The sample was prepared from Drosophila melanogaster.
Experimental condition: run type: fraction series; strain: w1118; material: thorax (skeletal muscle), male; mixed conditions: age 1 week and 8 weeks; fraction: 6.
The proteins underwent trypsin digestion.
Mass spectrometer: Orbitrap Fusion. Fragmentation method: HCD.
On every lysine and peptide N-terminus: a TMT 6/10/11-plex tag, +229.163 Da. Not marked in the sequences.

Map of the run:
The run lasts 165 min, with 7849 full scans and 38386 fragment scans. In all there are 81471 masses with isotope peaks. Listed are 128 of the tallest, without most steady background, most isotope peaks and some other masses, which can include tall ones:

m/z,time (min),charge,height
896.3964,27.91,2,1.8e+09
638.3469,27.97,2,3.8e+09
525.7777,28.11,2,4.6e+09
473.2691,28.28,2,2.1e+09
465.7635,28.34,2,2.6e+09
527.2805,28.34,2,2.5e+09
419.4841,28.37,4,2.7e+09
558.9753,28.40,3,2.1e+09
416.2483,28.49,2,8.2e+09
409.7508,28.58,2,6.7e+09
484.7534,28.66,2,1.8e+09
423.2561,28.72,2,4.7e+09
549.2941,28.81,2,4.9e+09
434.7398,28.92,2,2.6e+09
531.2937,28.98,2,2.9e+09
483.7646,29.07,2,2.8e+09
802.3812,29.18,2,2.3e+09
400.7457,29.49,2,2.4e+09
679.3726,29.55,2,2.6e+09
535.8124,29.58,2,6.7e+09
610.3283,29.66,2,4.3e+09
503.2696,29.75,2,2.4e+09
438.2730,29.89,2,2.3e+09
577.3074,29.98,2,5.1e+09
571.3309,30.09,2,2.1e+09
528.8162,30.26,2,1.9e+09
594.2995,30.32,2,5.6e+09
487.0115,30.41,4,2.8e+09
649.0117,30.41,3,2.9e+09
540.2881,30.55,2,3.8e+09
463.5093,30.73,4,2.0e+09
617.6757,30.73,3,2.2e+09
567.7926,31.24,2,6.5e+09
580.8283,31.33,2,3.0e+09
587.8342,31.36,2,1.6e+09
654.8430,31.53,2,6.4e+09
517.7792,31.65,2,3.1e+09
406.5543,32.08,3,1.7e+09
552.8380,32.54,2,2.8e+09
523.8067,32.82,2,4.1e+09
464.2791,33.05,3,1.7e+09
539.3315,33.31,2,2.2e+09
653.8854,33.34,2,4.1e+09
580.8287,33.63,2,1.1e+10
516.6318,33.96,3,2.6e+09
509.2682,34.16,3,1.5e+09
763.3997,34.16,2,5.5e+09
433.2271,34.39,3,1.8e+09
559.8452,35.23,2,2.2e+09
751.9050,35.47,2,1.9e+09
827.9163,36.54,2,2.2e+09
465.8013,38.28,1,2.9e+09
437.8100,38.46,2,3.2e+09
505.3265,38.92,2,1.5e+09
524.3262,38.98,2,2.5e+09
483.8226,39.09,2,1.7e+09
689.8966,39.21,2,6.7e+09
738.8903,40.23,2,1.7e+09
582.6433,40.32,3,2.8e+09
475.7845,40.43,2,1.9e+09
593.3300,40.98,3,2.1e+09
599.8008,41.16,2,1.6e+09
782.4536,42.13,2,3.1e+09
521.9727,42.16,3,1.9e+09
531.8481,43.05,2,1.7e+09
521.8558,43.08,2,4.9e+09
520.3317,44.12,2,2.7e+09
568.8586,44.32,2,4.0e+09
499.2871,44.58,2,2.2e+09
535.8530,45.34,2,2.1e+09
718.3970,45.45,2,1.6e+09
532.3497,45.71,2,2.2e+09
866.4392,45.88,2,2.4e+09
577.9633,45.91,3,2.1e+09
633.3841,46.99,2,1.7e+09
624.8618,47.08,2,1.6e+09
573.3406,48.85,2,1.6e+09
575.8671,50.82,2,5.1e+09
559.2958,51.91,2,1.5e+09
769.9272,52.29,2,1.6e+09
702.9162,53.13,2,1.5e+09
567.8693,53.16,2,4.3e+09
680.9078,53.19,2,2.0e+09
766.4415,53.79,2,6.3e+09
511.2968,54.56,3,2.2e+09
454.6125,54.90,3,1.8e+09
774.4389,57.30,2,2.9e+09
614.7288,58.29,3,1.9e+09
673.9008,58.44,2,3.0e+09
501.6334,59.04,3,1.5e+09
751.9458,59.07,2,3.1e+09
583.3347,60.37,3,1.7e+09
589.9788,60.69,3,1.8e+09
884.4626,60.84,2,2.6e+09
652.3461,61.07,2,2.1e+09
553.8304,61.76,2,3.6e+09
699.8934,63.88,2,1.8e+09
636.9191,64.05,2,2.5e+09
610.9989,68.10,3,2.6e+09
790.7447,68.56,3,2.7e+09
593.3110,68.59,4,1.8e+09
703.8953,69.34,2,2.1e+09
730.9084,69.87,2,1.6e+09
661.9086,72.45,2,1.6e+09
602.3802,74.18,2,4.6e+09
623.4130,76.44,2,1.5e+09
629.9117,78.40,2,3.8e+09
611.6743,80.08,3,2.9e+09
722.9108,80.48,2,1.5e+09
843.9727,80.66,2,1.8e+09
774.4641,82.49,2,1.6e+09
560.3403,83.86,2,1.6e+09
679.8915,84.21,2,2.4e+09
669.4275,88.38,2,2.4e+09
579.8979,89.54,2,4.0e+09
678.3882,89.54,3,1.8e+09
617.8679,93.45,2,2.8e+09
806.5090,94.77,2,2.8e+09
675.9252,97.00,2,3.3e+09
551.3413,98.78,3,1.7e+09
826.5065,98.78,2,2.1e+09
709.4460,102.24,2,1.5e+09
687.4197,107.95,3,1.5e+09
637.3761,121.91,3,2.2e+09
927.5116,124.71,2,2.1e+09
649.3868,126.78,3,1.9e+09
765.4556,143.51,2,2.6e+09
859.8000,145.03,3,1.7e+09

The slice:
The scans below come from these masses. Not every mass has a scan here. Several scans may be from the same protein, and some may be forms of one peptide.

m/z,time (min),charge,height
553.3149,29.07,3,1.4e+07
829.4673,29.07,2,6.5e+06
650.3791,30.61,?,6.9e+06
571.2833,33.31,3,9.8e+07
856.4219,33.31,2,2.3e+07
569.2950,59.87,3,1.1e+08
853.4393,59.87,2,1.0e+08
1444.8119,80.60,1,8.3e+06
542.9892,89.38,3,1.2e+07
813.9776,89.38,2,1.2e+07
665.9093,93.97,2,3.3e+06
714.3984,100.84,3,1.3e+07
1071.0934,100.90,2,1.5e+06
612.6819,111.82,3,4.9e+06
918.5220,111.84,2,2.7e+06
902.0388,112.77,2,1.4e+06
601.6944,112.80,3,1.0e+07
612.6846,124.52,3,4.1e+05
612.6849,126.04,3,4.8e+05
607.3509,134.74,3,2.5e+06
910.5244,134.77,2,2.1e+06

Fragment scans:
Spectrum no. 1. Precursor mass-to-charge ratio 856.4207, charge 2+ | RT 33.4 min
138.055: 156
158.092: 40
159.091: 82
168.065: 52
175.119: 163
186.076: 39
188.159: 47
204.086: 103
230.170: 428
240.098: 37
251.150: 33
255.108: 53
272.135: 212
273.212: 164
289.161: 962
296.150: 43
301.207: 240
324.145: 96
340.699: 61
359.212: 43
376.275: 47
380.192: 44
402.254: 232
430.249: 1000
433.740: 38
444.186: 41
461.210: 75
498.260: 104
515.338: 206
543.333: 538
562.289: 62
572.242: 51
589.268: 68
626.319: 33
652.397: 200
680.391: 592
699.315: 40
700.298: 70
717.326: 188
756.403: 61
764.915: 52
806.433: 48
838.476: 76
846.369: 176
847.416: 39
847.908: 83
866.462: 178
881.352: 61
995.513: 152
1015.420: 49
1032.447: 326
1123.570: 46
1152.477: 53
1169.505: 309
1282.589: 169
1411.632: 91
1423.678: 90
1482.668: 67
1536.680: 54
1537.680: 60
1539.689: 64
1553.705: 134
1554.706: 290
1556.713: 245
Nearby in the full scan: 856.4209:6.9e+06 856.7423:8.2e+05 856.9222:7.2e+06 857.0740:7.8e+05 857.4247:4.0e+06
Top candidate: AEIHWEQQGDNR (prob. 0.99)
From: Neuroglian (Nrg, P20241)
Annotation: [(158.092, "y1-NH3"), (159.091, "imm W"), (175.119, "y1"), (230.170, "tag ion"), (251.150, "IH internal"), (272.135, "y2-NH3"), (273.212, "a1"), (289.161, "y2"), (296.150, "HW-CO internal"), (301.207, "b1"), (324.145, "HW internal"), (380.192, "EIH internal"), (402.254, "a2"), (430.249, "b2"), (444.186, "y4-NH3"), (461.210, "y4"), (498.260, "b6^2+"), (515.338, "a3"), (543.333, "b3"), (562.289, "b7^2+"), (572.242, "y5-NH3"), (589.268, "y5"), (626.319, "b8^2+"), (652.397, "a4"), (680.391, "b4"), (699.315, "y6-H2O"), (700.298, "y6-NH3"), (717.326, "y6"), (838.476, "a5"), (846.369, "y7"), (847.416, "prec-H2O^2+"), (847.908, "prec-NH3^2+"), (866.462, "b5"), (995.513, "b6"), (1015.420, "y8-NH3"), (1032.447, "y8"), (1123.570, "b7"), (1152.477, "y9-NH3"), (1169.505, "y9"), (1282.589, "y10"), (1411.632, "y11"), (1423.678, "b10")]

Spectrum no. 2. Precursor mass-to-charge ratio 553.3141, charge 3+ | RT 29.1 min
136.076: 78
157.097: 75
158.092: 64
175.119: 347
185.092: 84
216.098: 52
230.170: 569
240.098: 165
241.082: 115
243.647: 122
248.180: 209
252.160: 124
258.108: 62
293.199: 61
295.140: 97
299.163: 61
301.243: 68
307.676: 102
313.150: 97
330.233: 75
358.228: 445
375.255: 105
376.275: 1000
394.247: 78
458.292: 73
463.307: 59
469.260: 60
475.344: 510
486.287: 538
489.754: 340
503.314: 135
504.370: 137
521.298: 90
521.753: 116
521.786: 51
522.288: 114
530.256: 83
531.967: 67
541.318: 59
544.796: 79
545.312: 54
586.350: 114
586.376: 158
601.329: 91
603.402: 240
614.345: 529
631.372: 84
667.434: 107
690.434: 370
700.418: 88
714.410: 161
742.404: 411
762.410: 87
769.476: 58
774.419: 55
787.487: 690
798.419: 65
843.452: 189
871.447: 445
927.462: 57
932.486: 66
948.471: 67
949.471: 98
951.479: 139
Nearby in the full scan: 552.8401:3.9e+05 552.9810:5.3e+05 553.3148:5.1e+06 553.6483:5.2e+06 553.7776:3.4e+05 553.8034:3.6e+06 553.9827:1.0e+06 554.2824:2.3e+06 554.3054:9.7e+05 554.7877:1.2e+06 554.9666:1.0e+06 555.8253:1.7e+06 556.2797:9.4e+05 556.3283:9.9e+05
Top candidate: QQQQEPSQVK (prob. 0.99)
From: Uncharacterized protein, isoform K (CG6448, M9PDE6)
Annotation: [(157.097, "PS-CO internal"), (185.092, "PS internal"), (216.098, "SQ internal"), (230.170, "tag ion"), (240.098, "QE-H2O internal"), (258.108, "QE internal"), (295.140, "PSQ-H2O internal"), (313.150, "PSQ internal"), (330.233, "a1"), (358.228, "b1"), (376.275, "y1"), (394.247, "y5^2+"), (458.292, "a2"), (469.260, "b2-NH3"), (475.344, "y2"), (486.287, "b2"), (586.350, "a3"), (586.376, "y3-NH3"), (603.402, "y3"), (614.345, "b3"), (690.434, "y4"), (714.410, "a4"), (742.404, "b4"), (769.476, "y5-H2O"), (787.487, "y5"), (843.452, "a5"), (871.447, "b5"), (951.479, "b6-NH3")]

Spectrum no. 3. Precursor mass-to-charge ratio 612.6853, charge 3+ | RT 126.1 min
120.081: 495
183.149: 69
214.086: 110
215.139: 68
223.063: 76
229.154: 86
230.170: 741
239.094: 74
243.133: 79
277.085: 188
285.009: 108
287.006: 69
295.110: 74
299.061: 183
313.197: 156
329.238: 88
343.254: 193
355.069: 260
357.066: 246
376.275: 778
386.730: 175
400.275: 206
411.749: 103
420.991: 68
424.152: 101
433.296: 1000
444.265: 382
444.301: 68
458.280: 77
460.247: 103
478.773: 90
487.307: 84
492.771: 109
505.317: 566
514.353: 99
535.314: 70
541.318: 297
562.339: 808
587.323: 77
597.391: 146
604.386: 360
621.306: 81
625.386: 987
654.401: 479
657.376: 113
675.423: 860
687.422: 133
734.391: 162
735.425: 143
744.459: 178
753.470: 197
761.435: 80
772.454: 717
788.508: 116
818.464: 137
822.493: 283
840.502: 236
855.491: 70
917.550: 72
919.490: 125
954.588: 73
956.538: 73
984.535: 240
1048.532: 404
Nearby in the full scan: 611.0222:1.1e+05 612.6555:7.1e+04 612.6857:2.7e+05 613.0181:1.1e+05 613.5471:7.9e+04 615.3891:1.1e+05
Top candidate: LGPQFM[Oxidation]EILEGK (prob. 0.99)
From: LD13611p (anon-EST:Posey113, Q9W4R9)
Annotation: [(120.081, "imm F"), (215.139, "EI-CO internal"), (230.170, "tag ion"), (243.133, "EI internal"), (277.085, "M[Oxidation]E internal"), (295.110, "FM[Oxidation] internal"), (343.254, "b1"), (376.275, "y1"), (400.275, "b2"), (424.152, "FM[Oxidation]E internal"), (433.296, "y2"), (562.339, "y3"), (597.391, "a4"), (625.386, "b4"), (675.423, "y4"), (744.459, "a5"), (772.454, "b5"), (788.508, "y5"), (855.491, "b6-CH4SO"), (917.550, "y6"), (919.490, "b6"), (984.535, "b7-CH4SO"), (1048.532, "b7")]
Another precursor seems to contribute: VDPLVSLMM[Oxidation]VEK/3 at m/z 612.35, with b2 444.265, y2 505.317, b3 541.318, y3 604.386, b4 654.401, b5 753.470, b6 840.502

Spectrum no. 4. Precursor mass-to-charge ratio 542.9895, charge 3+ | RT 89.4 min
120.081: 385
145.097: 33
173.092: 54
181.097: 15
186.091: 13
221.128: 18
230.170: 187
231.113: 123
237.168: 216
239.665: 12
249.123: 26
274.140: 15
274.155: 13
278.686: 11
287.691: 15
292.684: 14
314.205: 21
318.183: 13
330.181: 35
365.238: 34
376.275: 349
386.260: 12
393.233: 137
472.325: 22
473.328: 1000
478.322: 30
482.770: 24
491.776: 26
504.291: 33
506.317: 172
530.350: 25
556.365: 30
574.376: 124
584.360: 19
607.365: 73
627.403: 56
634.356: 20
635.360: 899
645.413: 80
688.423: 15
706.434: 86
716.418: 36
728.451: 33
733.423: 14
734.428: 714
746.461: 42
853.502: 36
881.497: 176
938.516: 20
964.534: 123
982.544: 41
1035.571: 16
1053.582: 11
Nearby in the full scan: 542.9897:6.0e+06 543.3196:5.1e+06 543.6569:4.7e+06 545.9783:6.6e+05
Top candidate: YIEVFTATPK (prob. 0.99)
From: Glorund, isoform D (glo, A0ACD4DAT6)
Annotation: [(120.081, "imm F"), (145.097, "TA-CO internal"), (173.092, "TA internal"), (221.128, "FT-CO internal"), (230.170, "tag ion"), (231.113, "FT-H2O internal"), (237.168, "y2^2+"), (249.123, "FT internal"), (274.140, "TAT internal"), (278.686, "y3-H2O^2+"), (287.691, "y3^2+"), (314.205, "y4-H2O^2+"), (365.238, "a1"), (376.275, "y1"), (393.233, "b1"), (473.328, "y2"), (478.322, "a2"), (506.317, "b2"), (556.365, "y3-H2O"), (574.376, "y3"), (607.365, "a3"), (627.403, "y4-H2O"), (635.360, "b3"), (645.413, "y4"), (706.434, "a4"), (716.418, "b4-H2O"), (728.451, "y5-H2O"), (734.428, "b4"), (746.461, "y5"), (853.502, "a5"), (881.497, "b5"), (964.534, "b6-H2O"), (982.544, "b6"), (1035.571, "b7-H2O"), (1053.582, "b7")]

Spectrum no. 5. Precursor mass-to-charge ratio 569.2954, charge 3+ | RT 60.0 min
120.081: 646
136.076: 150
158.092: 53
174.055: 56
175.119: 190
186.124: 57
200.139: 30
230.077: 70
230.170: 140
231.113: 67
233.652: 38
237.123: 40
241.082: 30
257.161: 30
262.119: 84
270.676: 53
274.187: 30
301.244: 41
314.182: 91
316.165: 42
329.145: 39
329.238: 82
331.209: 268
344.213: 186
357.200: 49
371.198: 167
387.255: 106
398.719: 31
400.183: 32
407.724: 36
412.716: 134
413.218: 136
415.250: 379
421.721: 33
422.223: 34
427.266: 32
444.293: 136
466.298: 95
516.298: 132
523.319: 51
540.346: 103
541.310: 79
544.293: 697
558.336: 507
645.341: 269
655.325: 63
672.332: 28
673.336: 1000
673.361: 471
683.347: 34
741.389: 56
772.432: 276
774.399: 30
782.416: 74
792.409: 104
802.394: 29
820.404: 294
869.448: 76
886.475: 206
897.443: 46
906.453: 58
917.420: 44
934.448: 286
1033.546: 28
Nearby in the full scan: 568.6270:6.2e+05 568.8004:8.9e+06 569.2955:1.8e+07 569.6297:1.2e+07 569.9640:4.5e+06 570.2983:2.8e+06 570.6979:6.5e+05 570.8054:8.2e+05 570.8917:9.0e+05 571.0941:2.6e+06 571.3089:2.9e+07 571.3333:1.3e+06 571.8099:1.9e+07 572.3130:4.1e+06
Top candidate: NAEEFNVDNIGVR (prob. 0.99)
From: Fasciclin-1 (Fas1, P10674)
Annotation: [(120.081, "imm F"), (158.092, "y1-NH3"), (175.119, "y1"), (230.077, "DN internal"), (230.170, "tag ion"), (257.161, "y2-NH3"), (262.119, "FN internal"), (274.187, "y2"), (314.182, "y3-NH3"), (329.145, "NVD internal"), (331.209, "y3"), (344.213, "b1"), (387.255, "a2"), (400.183, "DNIG internal"), (415.250, "b2"), (427.266, "y4-NH3"), (444.293, "y4"), (516.298, "a3"), (541.310, "y5-NH3"), (544.293, "b3"), (558.336, "y5"), (645.341, "a4"), (655.325, "b4-H2O"), (673.336, "b4"), (673.361, "y6"), (772.432, "y7"), (792.409, "a5"), (802.394, "b5-H2O"), (820.404, "b5"), (869.448, "y8-NH3"), (886.475, "y8"), (906.453, "a6"), (917.420, "b6-NH3"), (934.448, "b6"), (1033.546, "y9")]

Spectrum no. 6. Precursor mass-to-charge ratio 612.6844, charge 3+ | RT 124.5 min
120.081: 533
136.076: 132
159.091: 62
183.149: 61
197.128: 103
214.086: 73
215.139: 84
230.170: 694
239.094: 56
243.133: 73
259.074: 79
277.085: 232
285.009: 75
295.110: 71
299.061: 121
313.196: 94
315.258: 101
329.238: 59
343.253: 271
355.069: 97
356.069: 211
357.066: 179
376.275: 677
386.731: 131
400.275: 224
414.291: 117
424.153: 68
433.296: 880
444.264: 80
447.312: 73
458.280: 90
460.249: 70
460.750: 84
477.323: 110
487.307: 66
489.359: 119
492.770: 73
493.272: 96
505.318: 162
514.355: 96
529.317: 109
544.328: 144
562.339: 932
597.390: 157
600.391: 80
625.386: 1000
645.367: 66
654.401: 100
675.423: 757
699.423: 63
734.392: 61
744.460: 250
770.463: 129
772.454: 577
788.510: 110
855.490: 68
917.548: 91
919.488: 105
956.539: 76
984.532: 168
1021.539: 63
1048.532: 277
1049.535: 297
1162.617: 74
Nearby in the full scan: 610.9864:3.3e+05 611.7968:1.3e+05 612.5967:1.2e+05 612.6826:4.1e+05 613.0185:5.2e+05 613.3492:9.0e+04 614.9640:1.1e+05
Same precursor as scan 3, but 2 min earlier. Shared peaks include scan 3's b6, b7, y1, y2, y3, y4, y5 and y6.
Top candidate: LGPQFM[Oxidation]EILEGK (prob. 0.99)
From: LD13611p (anon-EST:Posey113, Q9W4R9)
Annotation: [(120.081, "imm F"), (215.139, "EI-CO internal"), (230.170, "tag ion"), (243.133, "EI internal"), (259.074, "M[Oxidation]E-H2O internal"), (277.085, "M[Oxidation]E internal"), (295.110, "FM[Oxidation] internal"), (315.258, "a1"), (343.253, "b1"), (376.275, "y1"), (400.275, "b2"), (424.153, "FM[Oxidation]E internal"), (433.296, "y2"), (544.328, "y3-H2O"), (562.339, "y3"), (597.390, "a4"), (625.386, "b4"), (675.423, "y4"), (744.460, "a5"), (772.454, "b5"), (788.510, "y5"), (855.490, "b6-CH4SO"), (917.548, "y6"), (919.488, "b6"), (984.532, "b7-CH4SO"), (1048.532, "b7"), (1049.535, "b7 isotope")]

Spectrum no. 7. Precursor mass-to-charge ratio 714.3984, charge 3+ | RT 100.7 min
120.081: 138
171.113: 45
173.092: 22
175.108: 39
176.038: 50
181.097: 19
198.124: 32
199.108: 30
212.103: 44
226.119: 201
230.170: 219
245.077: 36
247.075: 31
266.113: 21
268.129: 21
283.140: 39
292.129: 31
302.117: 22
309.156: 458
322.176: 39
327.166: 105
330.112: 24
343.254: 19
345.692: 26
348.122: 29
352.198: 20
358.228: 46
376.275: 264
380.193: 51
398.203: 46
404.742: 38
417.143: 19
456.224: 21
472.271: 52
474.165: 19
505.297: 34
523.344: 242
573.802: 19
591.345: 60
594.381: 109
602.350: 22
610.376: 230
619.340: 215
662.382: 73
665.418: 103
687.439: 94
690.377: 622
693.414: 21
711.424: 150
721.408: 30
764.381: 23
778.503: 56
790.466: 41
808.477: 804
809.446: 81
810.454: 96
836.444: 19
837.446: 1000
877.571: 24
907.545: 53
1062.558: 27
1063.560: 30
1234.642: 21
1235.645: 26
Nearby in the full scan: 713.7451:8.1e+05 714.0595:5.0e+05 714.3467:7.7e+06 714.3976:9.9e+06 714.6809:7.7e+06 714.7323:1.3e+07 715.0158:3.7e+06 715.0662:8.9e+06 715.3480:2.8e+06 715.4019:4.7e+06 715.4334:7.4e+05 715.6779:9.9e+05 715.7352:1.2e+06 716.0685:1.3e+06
Top candidate: QGGFAFPQTAVPTSFK (prob. 0.99)
From: GH01576p (msk, Q86NK4)
Annotation: [(120.081, "imm F"), (171.113, "AV internal"), (173.092, "TA internal"), (181.097, "PT-H2O internal"), (198.124, "PQ-CO internal"), (199.108, "PT internal"), (226.119, "PQ internal"), (230.170, "tag ion"), (309.156, "PQT-H2O internal"), (327.166, "PQT internal"), (358.228, "b1"), (376.275, "y1"), (398.203, "PQTA internal"), (404.742, "y5^2+"), (472.271, "b3"), (523.344, "y2"), (591.345, "a4"), (610.376, "y3"), (619.340, "b4"), (662.382, "a5"), (690.377, "b5"), (693.414, "y4-H2O"), (711.424, "y4"), (790.466, "y5-H2O"), (808.477, "y5"), (809.446, "a6"), (837.446, "b6"), (907.545, "y6"), (1062.558, "b8"), (1063.560, "b8 isotope"), (1234.642, "b10"), (1235.645, "b10 isotope")]

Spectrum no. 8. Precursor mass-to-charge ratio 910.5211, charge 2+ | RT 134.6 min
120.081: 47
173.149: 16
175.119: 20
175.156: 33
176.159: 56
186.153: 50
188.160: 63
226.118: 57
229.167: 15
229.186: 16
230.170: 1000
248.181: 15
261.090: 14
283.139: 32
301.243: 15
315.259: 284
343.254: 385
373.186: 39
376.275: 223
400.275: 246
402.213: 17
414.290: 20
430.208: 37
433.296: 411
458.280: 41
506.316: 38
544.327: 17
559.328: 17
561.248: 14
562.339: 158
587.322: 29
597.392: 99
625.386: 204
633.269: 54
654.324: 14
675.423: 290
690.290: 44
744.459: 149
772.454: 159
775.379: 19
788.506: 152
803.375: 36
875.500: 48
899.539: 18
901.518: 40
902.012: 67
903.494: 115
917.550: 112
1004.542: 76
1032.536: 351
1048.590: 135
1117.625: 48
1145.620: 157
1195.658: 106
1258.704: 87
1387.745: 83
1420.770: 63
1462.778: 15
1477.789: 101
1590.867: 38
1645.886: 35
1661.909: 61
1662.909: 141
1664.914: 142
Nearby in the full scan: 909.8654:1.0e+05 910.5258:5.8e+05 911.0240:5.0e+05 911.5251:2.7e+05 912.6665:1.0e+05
Compared with scan 6, this peptide measures about 16.00 Da lighter. Shared peaks include that scan's b4, b5, y1, y2, y3, y4, y5 and y6. Shifted by that mass: that scan's b6 to 903.494, b7 to 1032.536.
Top candidate: LGPQFMEILEGK (prob. 0.99)
From: LD13611p (anon-EST:Posey113, Q9W4R9)
Annotation: [(120.081, "imm F"), (226.118, "PQ internal"), (230.170, "tag ion"), (261.090, "ME internal"), (283.139, "GPQ internal"), (315.259, "a1"), (343.254, "b1"), (373.186, "PQF internal"), (376.275, "y1"), (400.275, "b2"), (430.208, "GPQF internal"), (433.296, "y2"), (544.327, "y3-H2O"), (562.339, "y3"), (597.392, "a4"), (625.386, "b4"), (633.269, "PQFME internal"), (675.423, "y4"), (744.459, "a5"), (772.454, "b5"), (788.506, "y5"), (875.500, "a6"), (899.539, "y6-H2O"), (901.518, "prec-H2O^2+"), (902.012, "prec-NH3^2+"), (903.494, "b6"), (917.550, "y6"), (1004.542, "a7"), (1032.536, "b7"), (1048.590, "y7"), (1117.625, "a8"), (1145.620, "b8"), (1195.658, "y8"), (1258.704, "b9"), (1387.745, "b10"), (1420.770, "y10"), (1477.789, "y11")]

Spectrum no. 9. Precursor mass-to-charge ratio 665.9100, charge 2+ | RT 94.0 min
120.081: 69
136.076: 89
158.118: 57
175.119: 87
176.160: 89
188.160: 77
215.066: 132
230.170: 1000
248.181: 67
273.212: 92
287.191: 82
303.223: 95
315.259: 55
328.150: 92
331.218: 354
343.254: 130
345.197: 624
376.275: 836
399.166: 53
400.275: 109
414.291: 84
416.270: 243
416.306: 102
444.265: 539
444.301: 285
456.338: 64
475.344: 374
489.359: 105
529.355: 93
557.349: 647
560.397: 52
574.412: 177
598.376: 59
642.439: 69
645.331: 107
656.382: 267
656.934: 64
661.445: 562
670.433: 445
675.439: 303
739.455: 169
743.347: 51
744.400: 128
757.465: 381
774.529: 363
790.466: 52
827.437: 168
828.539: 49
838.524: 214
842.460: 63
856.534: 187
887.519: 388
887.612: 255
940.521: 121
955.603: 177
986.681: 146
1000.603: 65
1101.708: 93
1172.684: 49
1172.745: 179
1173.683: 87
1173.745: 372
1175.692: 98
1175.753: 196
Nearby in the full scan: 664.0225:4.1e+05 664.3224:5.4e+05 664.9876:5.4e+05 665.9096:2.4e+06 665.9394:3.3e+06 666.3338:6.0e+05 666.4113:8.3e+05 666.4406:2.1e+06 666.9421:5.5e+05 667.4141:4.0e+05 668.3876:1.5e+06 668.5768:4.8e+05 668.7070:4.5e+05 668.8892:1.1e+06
Top candidate: TLPDWLK (prob. 0.99)
From: Multifunctional protein r (r, P05990)
Annotation: [(230.170, "tag ion"), (303.223, "a1"), (331.218, "b1"), (376.275, "y1"), (399.166, "PDW internal"), (416.306, "a2"), (444.265, "y5^2+"), (444.301, "b2"), (489.359, "y2"), (656.382, "b4"), (675.439, "y3"), (790.466, "y4"), (842.460, "b5"), (887.519, "y5"), (1000.603, "y6")]

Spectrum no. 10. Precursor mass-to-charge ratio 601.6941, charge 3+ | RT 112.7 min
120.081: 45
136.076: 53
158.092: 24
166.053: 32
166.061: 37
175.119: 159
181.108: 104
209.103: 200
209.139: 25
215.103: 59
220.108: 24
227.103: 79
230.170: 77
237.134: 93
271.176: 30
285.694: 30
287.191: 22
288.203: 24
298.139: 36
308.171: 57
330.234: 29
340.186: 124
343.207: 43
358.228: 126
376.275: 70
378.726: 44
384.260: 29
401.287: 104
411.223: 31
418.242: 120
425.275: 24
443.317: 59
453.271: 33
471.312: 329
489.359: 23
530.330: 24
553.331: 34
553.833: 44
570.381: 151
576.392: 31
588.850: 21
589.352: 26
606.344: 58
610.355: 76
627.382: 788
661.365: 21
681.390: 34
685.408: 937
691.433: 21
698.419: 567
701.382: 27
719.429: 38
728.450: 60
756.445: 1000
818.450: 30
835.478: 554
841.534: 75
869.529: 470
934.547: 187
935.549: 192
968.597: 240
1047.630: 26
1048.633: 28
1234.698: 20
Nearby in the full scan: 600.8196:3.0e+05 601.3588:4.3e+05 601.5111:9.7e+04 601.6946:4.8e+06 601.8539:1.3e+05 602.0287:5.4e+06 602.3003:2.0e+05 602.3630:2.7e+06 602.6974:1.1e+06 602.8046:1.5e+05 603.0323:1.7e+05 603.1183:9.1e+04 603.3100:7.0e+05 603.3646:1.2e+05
Top candidate: GAIVDAIVHAPELIR (prob. 0.99)
From: GH01576p (msk, Q86NK4)
Annotation: [(158.092, "y1-NH3"), (175.119, "y1"), (181.108, "HA-CO internal"), (209.103, "HA internal"), (209.139, "VH-CO internal"), (215.103, "VD internal"), (227.103, "PE internal"), (230.170, "tag ion"), (237.134, "VH internal"), (271.176, "y2-NH3"), (287.191, "b1"), (288.203, "y2"), (298.139, "APE internal"), (308.171, "VHA internal"), (330.234, "a2"), (340.186, "PEL internal"), (358.228, "b2"), (384.260, "y3-NH3"), (401.287, "y3"), (411.223, "APEL internal"), (418.242, "y7^2+"), (443.317, "a3"), (453.271, "PELI internal"), (471.312, "b3"), (530.330, "y4"), (553.331, "b9^2+"), (553.833, "b9^2+ isotope"), (570.381, "b4"), (588.850, "b10^2+"), (589.352, "b10^2+ isotope"), (610.355, "y5-NH3"), (627.382, "y5"), (681.390, "y6-NH3"), (685.408, "b5"), (698.419, "y6"), (728.450, "a6"), (756.445, "b6"), (818.450, "y7-NH3"), (835.478, "y7"), (841.534, "a7"), (869.529, "b7"), (934.547, "y8"), (935.549, "y8 isotope"), (968.597, "b8"), (1047.630, "y9"), (1048.633, "y9 isotope")]

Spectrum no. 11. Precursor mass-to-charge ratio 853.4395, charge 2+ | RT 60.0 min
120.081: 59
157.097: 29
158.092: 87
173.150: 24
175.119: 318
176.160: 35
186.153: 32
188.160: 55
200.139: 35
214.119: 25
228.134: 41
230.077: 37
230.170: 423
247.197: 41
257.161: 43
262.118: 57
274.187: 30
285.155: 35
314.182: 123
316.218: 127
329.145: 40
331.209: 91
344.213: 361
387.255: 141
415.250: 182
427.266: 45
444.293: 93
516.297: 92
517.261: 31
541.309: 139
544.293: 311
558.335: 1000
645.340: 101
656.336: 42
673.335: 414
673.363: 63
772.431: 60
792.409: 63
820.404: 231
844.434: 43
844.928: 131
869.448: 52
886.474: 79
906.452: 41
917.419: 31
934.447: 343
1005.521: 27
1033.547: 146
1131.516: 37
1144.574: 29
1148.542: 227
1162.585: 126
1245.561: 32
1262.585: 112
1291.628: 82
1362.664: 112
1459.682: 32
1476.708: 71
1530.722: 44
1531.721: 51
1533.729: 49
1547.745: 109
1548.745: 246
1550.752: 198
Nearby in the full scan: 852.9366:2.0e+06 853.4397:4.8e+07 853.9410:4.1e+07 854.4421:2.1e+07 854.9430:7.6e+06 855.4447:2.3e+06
The same neutral mass as scan 5, at another charge and at about the same time. The peaks in common include that scan's y2, y3, y4, y5, y6, y7, y8 and y9.
Top candidate: NAEEFNVDNIGVR (prob. 0.99)
From: Fasciclin-1 (Fas1, P10674)
Annotation: [(120.081, "imm F"), (157.097, "GV internal"), (158.092, "y1-NH3"), (175.119, "y1"), (200.139, "NI-CO internal"), (214.119, "NV internal"), (228.134, "NI internal"), (230.077, "DN internal"), (230.170, "tag ion"), (257.161, "y2-NH3"), (262.118, "FN internal"), (274.187, "y2"), (285.155, "NIG internal"), (314.182, "y3-NH3"), (316.218, "a1"), (329.145, "NVD internal"), (331.209, "y3"), (344.213, "b1"), (387.255, "a2"), (415.250, "b2"), (427.266, "y4-NH3"), (444.293, "y4"), (516.297, "a3"), (541.309, "y5-NH3"), (544.293, "b3"), (558.335, "y5"), (645.340, "a4"), (656.336, "y6-NH3"), (673.335, "b4"), (673.363, "y6"), (772.431, "y7"), (792.409, "a5"), (820.404, "b5"), (844.434, "prec-H2O^2+"), (844.928, "prec-NH3^2+"), (869.448, "y8-NH3"), (886.474, "y8"), (906.452, "a6"), (917.419, "b6-NH3"), (934.447, "b6"), (1033.547, "y9"), (1131.516, "b8-NH3"), (1144.574, "y10-H2O"), (1148.542, "b8"), (1162.585, "y10"), (1245.561, "b9-NH3"), (1262.585, "b9"), (1291.628, "y11"), (1362.664, "y12")]

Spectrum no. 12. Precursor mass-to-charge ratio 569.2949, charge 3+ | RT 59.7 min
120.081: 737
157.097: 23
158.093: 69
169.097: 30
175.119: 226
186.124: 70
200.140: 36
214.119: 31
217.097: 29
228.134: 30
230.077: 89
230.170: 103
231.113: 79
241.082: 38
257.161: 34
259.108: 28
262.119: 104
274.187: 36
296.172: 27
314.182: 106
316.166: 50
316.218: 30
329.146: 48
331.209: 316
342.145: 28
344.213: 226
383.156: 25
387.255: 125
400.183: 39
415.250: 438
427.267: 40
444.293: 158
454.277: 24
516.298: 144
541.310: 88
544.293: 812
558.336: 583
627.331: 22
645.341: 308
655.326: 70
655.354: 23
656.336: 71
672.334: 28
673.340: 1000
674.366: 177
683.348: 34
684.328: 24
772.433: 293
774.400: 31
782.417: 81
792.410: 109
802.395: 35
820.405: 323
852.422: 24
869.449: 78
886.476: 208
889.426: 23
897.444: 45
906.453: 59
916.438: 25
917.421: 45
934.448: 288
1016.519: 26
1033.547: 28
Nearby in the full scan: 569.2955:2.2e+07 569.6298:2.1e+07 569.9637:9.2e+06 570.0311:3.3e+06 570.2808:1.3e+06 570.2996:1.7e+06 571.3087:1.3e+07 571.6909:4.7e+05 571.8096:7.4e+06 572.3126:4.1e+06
Same precursor as scan 5 and at about the same time. The peaks in common include scan 5's y1, y2, y3, y4, y5, y7, y8 and y9.
Top candidate: NAEEFNVDNIGVR (prob. 0.99)
From: Fasciclin-1 (Fas1, P10674)
Annotation: [(120.081, "imm F"), (157.097, "GV internal"), (158.093, "y1-NH3"), (175.119, "y1"), (186.124, "NV-CO internal"), (200.140, "NI-CO internal"), (214.119, "NV internal"), (228.134, "NI internal"), (230.077, "DN internal"), (230.170, "tag ion"), (257.161, "y2-NH3"), (262.119, "FN internal"), (274.187, "y2"), (314.182, "y3-NH3"), (316.218, "a1"), (329.146, "NVD internal"), (331.209, "y3"), (344.213, "b1"), (387.255, "a2"), (400.183, "DNIG internal"), (415.250, "b2"), (427.267, "y4-NH3"), (444.293, "y4"), (516.298, "a3"), (541.310, "y5-NH3"), (544.293, "b3"), (558.336, "y5"), (645.341, "a4"), (655.326, "b4-H2O"), (655.354, "y6-H2O"), (656.336, "y6-NH3"), (673.340, "b4"), (772.433, "y7"), (792.410, "a5"), (802.395, "b5-H2O"), (820.405, "b5"), (869.449, "y8-NH3"), (886.476, "y8"), (906.453, "a6"), (916.438, "b6-H2O"), (917.421, "b6-NH3"), (934.448, "b6"), (1016.519, "y9-NH3"), (1033.547, "y9")]

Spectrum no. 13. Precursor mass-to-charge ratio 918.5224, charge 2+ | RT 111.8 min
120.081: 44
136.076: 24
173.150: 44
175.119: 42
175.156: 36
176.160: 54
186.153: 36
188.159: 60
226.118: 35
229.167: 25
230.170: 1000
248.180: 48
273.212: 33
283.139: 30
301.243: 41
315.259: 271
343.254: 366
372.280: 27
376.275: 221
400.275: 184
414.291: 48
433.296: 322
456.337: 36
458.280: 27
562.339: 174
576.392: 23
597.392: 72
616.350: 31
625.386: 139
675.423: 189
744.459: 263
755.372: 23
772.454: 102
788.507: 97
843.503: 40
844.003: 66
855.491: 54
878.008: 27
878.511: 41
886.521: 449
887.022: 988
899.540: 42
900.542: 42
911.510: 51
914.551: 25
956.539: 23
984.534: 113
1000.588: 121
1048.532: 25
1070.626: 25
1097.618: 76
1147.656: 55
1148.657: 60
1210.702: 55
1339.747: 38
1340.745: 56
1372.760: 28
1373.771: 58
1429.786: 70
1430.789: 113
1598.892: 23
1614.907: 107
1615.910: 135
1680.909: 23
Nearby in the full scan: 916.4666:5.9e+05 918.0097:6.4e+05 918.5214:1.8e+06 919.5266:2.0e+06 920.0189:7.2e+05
The same neutral mass as scan 6, in a different charge state, but 13 min earlier. The peaks in common include scan 6's b4, b5, b7, y1, y2, y3, y4 and y5.
Top candidate: LGPQFM[Oxidation]EILEGK (prob. 0.99)
From: LD13611p (anon-EST:Posey113, Q9W4R9)
Annotation: [(120.081, "imm F"), (230.170, "tag ion"), (283.139, "GPQ internal"), (315.259, "a1"), (343.254, "b1"), (372.280, "a2"), (376.275, "y1"), (400.275, "b2"), (433.296, "y2"), (562.339, "y3"), (597.392, "a4"), (625.386, "b4"), (675.423, "y4"), (744.459, "a5"), (772.454, "b5"), (788.507, "y5"), (855.491, "b6-CH4SO"), (886.521, "prec-CH4SO^2+"), (899.540, "y6-H2O"), (900.542, "y6-H2O isotope"), (984.534, "b7-CH4SO"), (1000.588, "y7-CH4SO"), (1048.532, "b7"), (1097.618, "b8-CH4SO"), (1147.656, "y8-CH4SO"), (1148.657, "y8-CH4SO isotope"), (1210.702, "b9-CH4SO"), (1339.747, "b10-CH4SO"), (1340.745, "b10-CH4SO isotope"), (1372.760, "y10-CH4SO"), (1429.786, "y11-CH4SO"), (1430.789, "y11-CH4SO isotope")]

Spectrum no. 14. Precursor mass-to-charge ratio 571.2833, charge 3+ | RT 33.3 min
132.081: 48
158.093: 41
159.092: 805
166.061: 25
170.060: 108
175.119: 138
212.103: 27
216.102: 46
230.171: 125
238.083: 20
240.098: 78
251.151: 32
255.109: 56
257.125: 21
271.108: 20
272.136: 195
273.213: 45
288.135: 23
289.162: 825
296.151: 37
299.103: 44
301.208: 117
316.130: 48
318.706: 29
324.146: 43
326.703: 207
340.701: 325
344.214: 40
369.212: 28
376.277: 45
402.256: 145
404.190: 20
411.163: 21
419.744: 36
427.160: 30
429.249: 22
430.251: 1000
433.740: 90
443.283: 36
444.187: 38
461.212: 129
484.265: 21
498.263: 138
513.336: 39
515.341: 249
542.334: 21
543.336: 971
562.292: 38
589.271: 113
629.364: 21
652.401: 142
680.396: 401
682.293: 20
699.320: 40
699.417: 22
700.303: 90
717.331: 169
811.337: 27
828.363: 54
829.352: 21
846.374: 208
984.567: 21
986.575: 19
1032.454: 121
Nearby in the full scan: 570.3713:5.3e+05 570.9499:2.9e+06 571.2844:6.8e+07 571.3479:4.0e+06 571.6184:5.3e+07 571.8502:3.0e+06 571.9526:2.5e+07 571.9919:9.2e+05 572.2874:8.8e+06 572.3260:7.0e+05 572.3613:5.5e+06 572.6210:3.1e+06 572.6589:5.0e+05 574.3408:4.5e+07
The same neutral mass as scan 1, at another charge and at about the same time. The peaks in common include scan 1's b7^2+, y1, y2, y4, y5, y6, y7 and y8.
Top candidate: AEIHWEQQGDNR (prob. 0.99)
From: Neuroglian (Nrg, P20241)
Annotation: [(158.093, "y1-NH3"), (159.092, "imm W"), (175.119, "y1"), (230.171, "tag ion"), (251.151, "IH internal"), (257.125, "QQ internal"), (272.136, "y2-NH3"), (273.213, "a1"), (288.135, "WE-CO internal"), (289.162, "y2"), (296.151, "HW-CO internal"), (301.208, "b1"), (316.130, "WE internal"), (324.146, "HW internal"), (340.701, "b4^2+"), (402.256, "a2"), (404.190, "y3"), (430.251, "b2"), (433.740, "b5^2+"), (444.187, "y4-NH3"), (461.212, "y4"), (498.263, "b6^2+"), (515.341, "a3"), (543.336, "b3"), (562.292, "b7^2+"), (589.271, "y5"), (652.401, "a4"), (680.396, "b4"), (699.320, "y6-H2O"), (700.303, "y6-NH3"), (717.331, "y6"), (828.363, "y7-H2O"), (829.352, "y7-NH3"), (846.374, "y7"), (1032.454, "y8")]

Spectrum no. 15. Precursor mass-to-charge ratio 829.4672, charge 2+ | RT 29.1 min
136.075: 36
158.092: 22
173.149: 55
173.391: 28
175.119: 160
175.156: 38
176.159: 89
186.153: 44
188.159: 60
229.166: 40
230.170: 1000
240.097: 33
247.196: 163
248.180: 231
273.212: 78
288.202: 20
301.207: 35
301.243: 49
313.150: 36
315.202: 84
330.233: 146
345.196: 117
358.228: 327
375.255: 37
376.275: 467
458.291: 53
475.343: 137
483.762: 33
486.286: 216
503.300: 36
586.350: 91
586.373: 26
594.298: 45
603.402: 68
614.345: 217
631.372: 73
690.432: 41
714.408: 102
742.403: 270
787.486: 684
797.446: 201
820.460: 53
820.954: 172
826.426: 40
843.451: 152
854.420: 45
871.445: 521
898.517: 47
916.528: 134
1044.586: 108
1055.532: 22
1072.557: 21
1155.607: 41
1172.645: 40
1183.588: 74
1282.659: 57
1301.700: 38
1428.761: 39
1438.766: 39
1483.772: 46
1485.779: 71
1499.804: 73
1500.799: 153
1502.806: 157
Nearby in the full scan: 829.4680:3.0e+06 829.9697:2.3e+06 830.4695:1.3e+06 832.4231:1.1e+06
Same neutral mass as scan 2, at another charge and at about the same time. Recurring here: scan 2's b3, b4, b5, y1, y2, y3, y4 and y5.
Top candidate: QQQQEPSQVK (prob. 0.99)
From: Uncharacterized protein, isoform K (CG6448, M9PDE6)
Annotation: [(230.170, "tag ion"), (313.150, "PSQ internal"), (330.233, "a1"), (358.228, "b1"), (376.275, "y1"), (458.291, "a2"), (475.343, "y2"), (486.286, "b2"), (586.350, "a3"), (586.373, "y3-NH3"), (603.402, "y3"), (614.345, "b3"), (690.432, "y4"), (714.408, "a4"), (742.403, "b4"), (787.486, "y5"), (820.460, "prec-H2O^2+"), (820.954, "prec-NH3^2+"), (843.451, "a5"), (854.420, "b5-NH3"), (871.445, "b5"), (898.517, "y6-H2O"), (916.528, "y6"), (1044.586, "y7"), (1055.532, "b7"), (1172.645, "y8"), (1183.588, "b8"), (1282.659, "b9")]

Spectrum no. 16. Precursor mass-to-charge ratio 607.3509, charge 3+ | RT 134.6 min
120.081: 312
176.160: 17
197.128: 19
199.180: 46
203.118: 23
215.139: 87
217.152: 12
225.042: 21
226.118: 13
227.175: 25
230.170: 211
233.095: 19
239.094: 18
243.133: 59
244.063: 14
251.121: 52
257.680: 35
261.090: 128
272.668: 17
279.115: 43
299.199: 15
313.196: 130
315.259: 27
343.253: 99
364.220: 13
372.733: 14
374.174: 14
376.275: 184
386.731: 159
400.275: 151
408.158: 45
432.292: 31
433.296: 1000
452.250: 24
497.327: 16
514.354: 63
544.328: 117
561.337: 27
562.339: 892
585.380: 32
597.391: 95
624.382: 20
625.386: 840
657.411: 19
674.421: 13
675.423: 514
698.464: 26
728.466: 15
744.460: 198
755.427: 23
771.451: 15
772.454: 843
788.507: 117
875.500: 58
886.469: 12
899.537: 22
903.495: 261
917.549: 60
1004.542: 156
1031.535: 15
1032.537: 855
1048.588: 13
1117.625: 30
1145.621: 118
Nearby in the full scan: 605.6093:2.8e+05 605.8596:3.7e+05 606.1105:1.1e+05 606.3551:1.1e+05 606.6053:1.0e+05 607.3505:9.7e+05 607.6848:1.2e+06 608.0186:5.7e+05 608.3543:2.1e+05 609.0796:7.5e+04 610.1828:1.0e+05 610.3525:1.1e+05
Same neutral mass as scan 8, in a different charge state and at about the same time. Recurring here: scan 8's b8, y1, y2, y3, y4, y5, y6 and y7.
Top candidate: LGPQFMEILEGK (prob. 0.99)
From: LD13611p (anon-EST:Posey113, Q9W4R9)
Annotation: [(120.081, "imm F"), (199.180, "IL-CO internal"), (215.139, "EI-CO internal"), (217.152, "y2^2+"), (226.118, "PQ internal"), (227.175, "IL internal"), (230.170, "tag ion"), (233.095, "ME-CO internal"), (243.133, "EI internal"), (251.121, "FM-CO internal"), (261.090, "ME internal"), (272.668, "y3-H2O^2+"), (279.115, "FM internal"), (315.259, "a1"), (343.253, "b1"), (374.174, "MEI internal"), (376.275, "y1"), (400.275, "b2"), (408.158, "FME internal"), (433.296, "y2"), (497.327, "b3"), (544.328, "y3-H2O"), (562.339, "y3"), (597.391, "a4"), (625.386, "b4"), (657.411, "y4-H2O"), (675.423, "y4"), (744.460, "a5"), (755.427, "b5-NH3"), (772.454, "b5"), (788.507, "y5"), (875.500, "a6"), (886.469, "b6-NH3"), (899.537, "y6-H2O"), (903.495, "b6"), (917.549, "y6"), (1004.542, "a7"), (1032.537, "b7"), (1048.588, "y7"), (1117.625, "a8"), (1145.621, "b8")]

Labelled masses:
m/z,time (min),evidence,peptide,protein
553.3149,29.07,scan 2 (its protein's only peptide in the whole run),QQQQEPSQVK,"Uncharacterized protein, isoform K (M9PDE6) (rests on one peptide)"
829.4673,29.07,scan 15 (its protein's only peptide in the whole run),QQQQEPSQVK,"Uncharacterized protein, isoform K (M9PDE6) (rests on one peptide)"
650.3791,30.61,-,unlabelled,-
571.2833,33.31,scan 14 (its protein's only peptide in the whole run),AEIHWEQQGDNR,Nrg (rests on one peptide)
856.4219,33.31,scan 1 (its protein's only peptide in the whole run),AEIHWEQQGDNR,Nrg (rests on one peptide)
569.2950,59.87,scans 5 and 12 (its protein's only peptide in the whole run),NAEEFNVDNIGVR,Fas1 (rests on one peptide)
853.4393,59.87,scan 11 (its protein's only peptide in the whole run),NAEEFNVDNIGVR,Fas1 (rests on one peptide)
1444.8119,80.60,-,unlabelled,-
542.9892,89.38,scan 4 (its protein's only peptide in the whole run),YIEVFTATPK,glo (rests on one peptide)
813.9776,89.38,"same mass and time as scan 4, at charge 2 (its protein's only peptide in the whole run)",YIEVFTATPK,glo (rests on one peptide)
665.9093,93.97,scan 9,TLPDWLK,r
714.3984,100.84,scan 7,QGGFAFPQTAVPTSFK,msk
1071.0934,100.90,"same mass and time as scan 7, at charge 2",QGGFAFPQTAVPTSFK,msk
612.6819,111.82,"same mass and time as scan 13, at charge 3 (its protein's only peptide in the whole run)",LGPQFM[Oxidation]EILEGK,anon-EST:Posey113 (rests on one peptide)
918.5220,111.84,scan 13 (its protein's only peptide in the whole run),LGPQFM[Oxidation]EILEGK,anon-EST:Posey113 (rests on one peptide)
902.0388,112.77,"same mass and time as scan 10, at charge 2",GAIVDAIVHAPELIR,msk
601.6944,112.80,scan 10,GAIVDAIVHAPELIR,msk
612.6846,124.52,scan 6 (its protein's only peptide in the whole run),LGPQFM[Oxidation]EILEGK,anon-EST:Posey113 (rests on one peptide)
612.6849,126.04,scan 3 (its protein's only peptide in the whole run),LGPQFM[Oxidation]EILEGK,anon-EST:Posey113 (rests on one peptide)
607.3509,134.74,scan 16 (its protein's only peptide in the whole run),LGPQFMEILEGK,anon-EST:Posey113 (rests on one peptide)
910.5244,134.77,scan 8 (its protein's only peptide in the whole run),LGPQFMEILEGK,anon-EST:Posey113 (rests on one peptide)

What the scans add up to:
- Scans 7 and 10: 2 peptides of GH01576p (msk, Q86NK4). These scans cover residues 95-109 and 1031-1046 of its 1049 residues.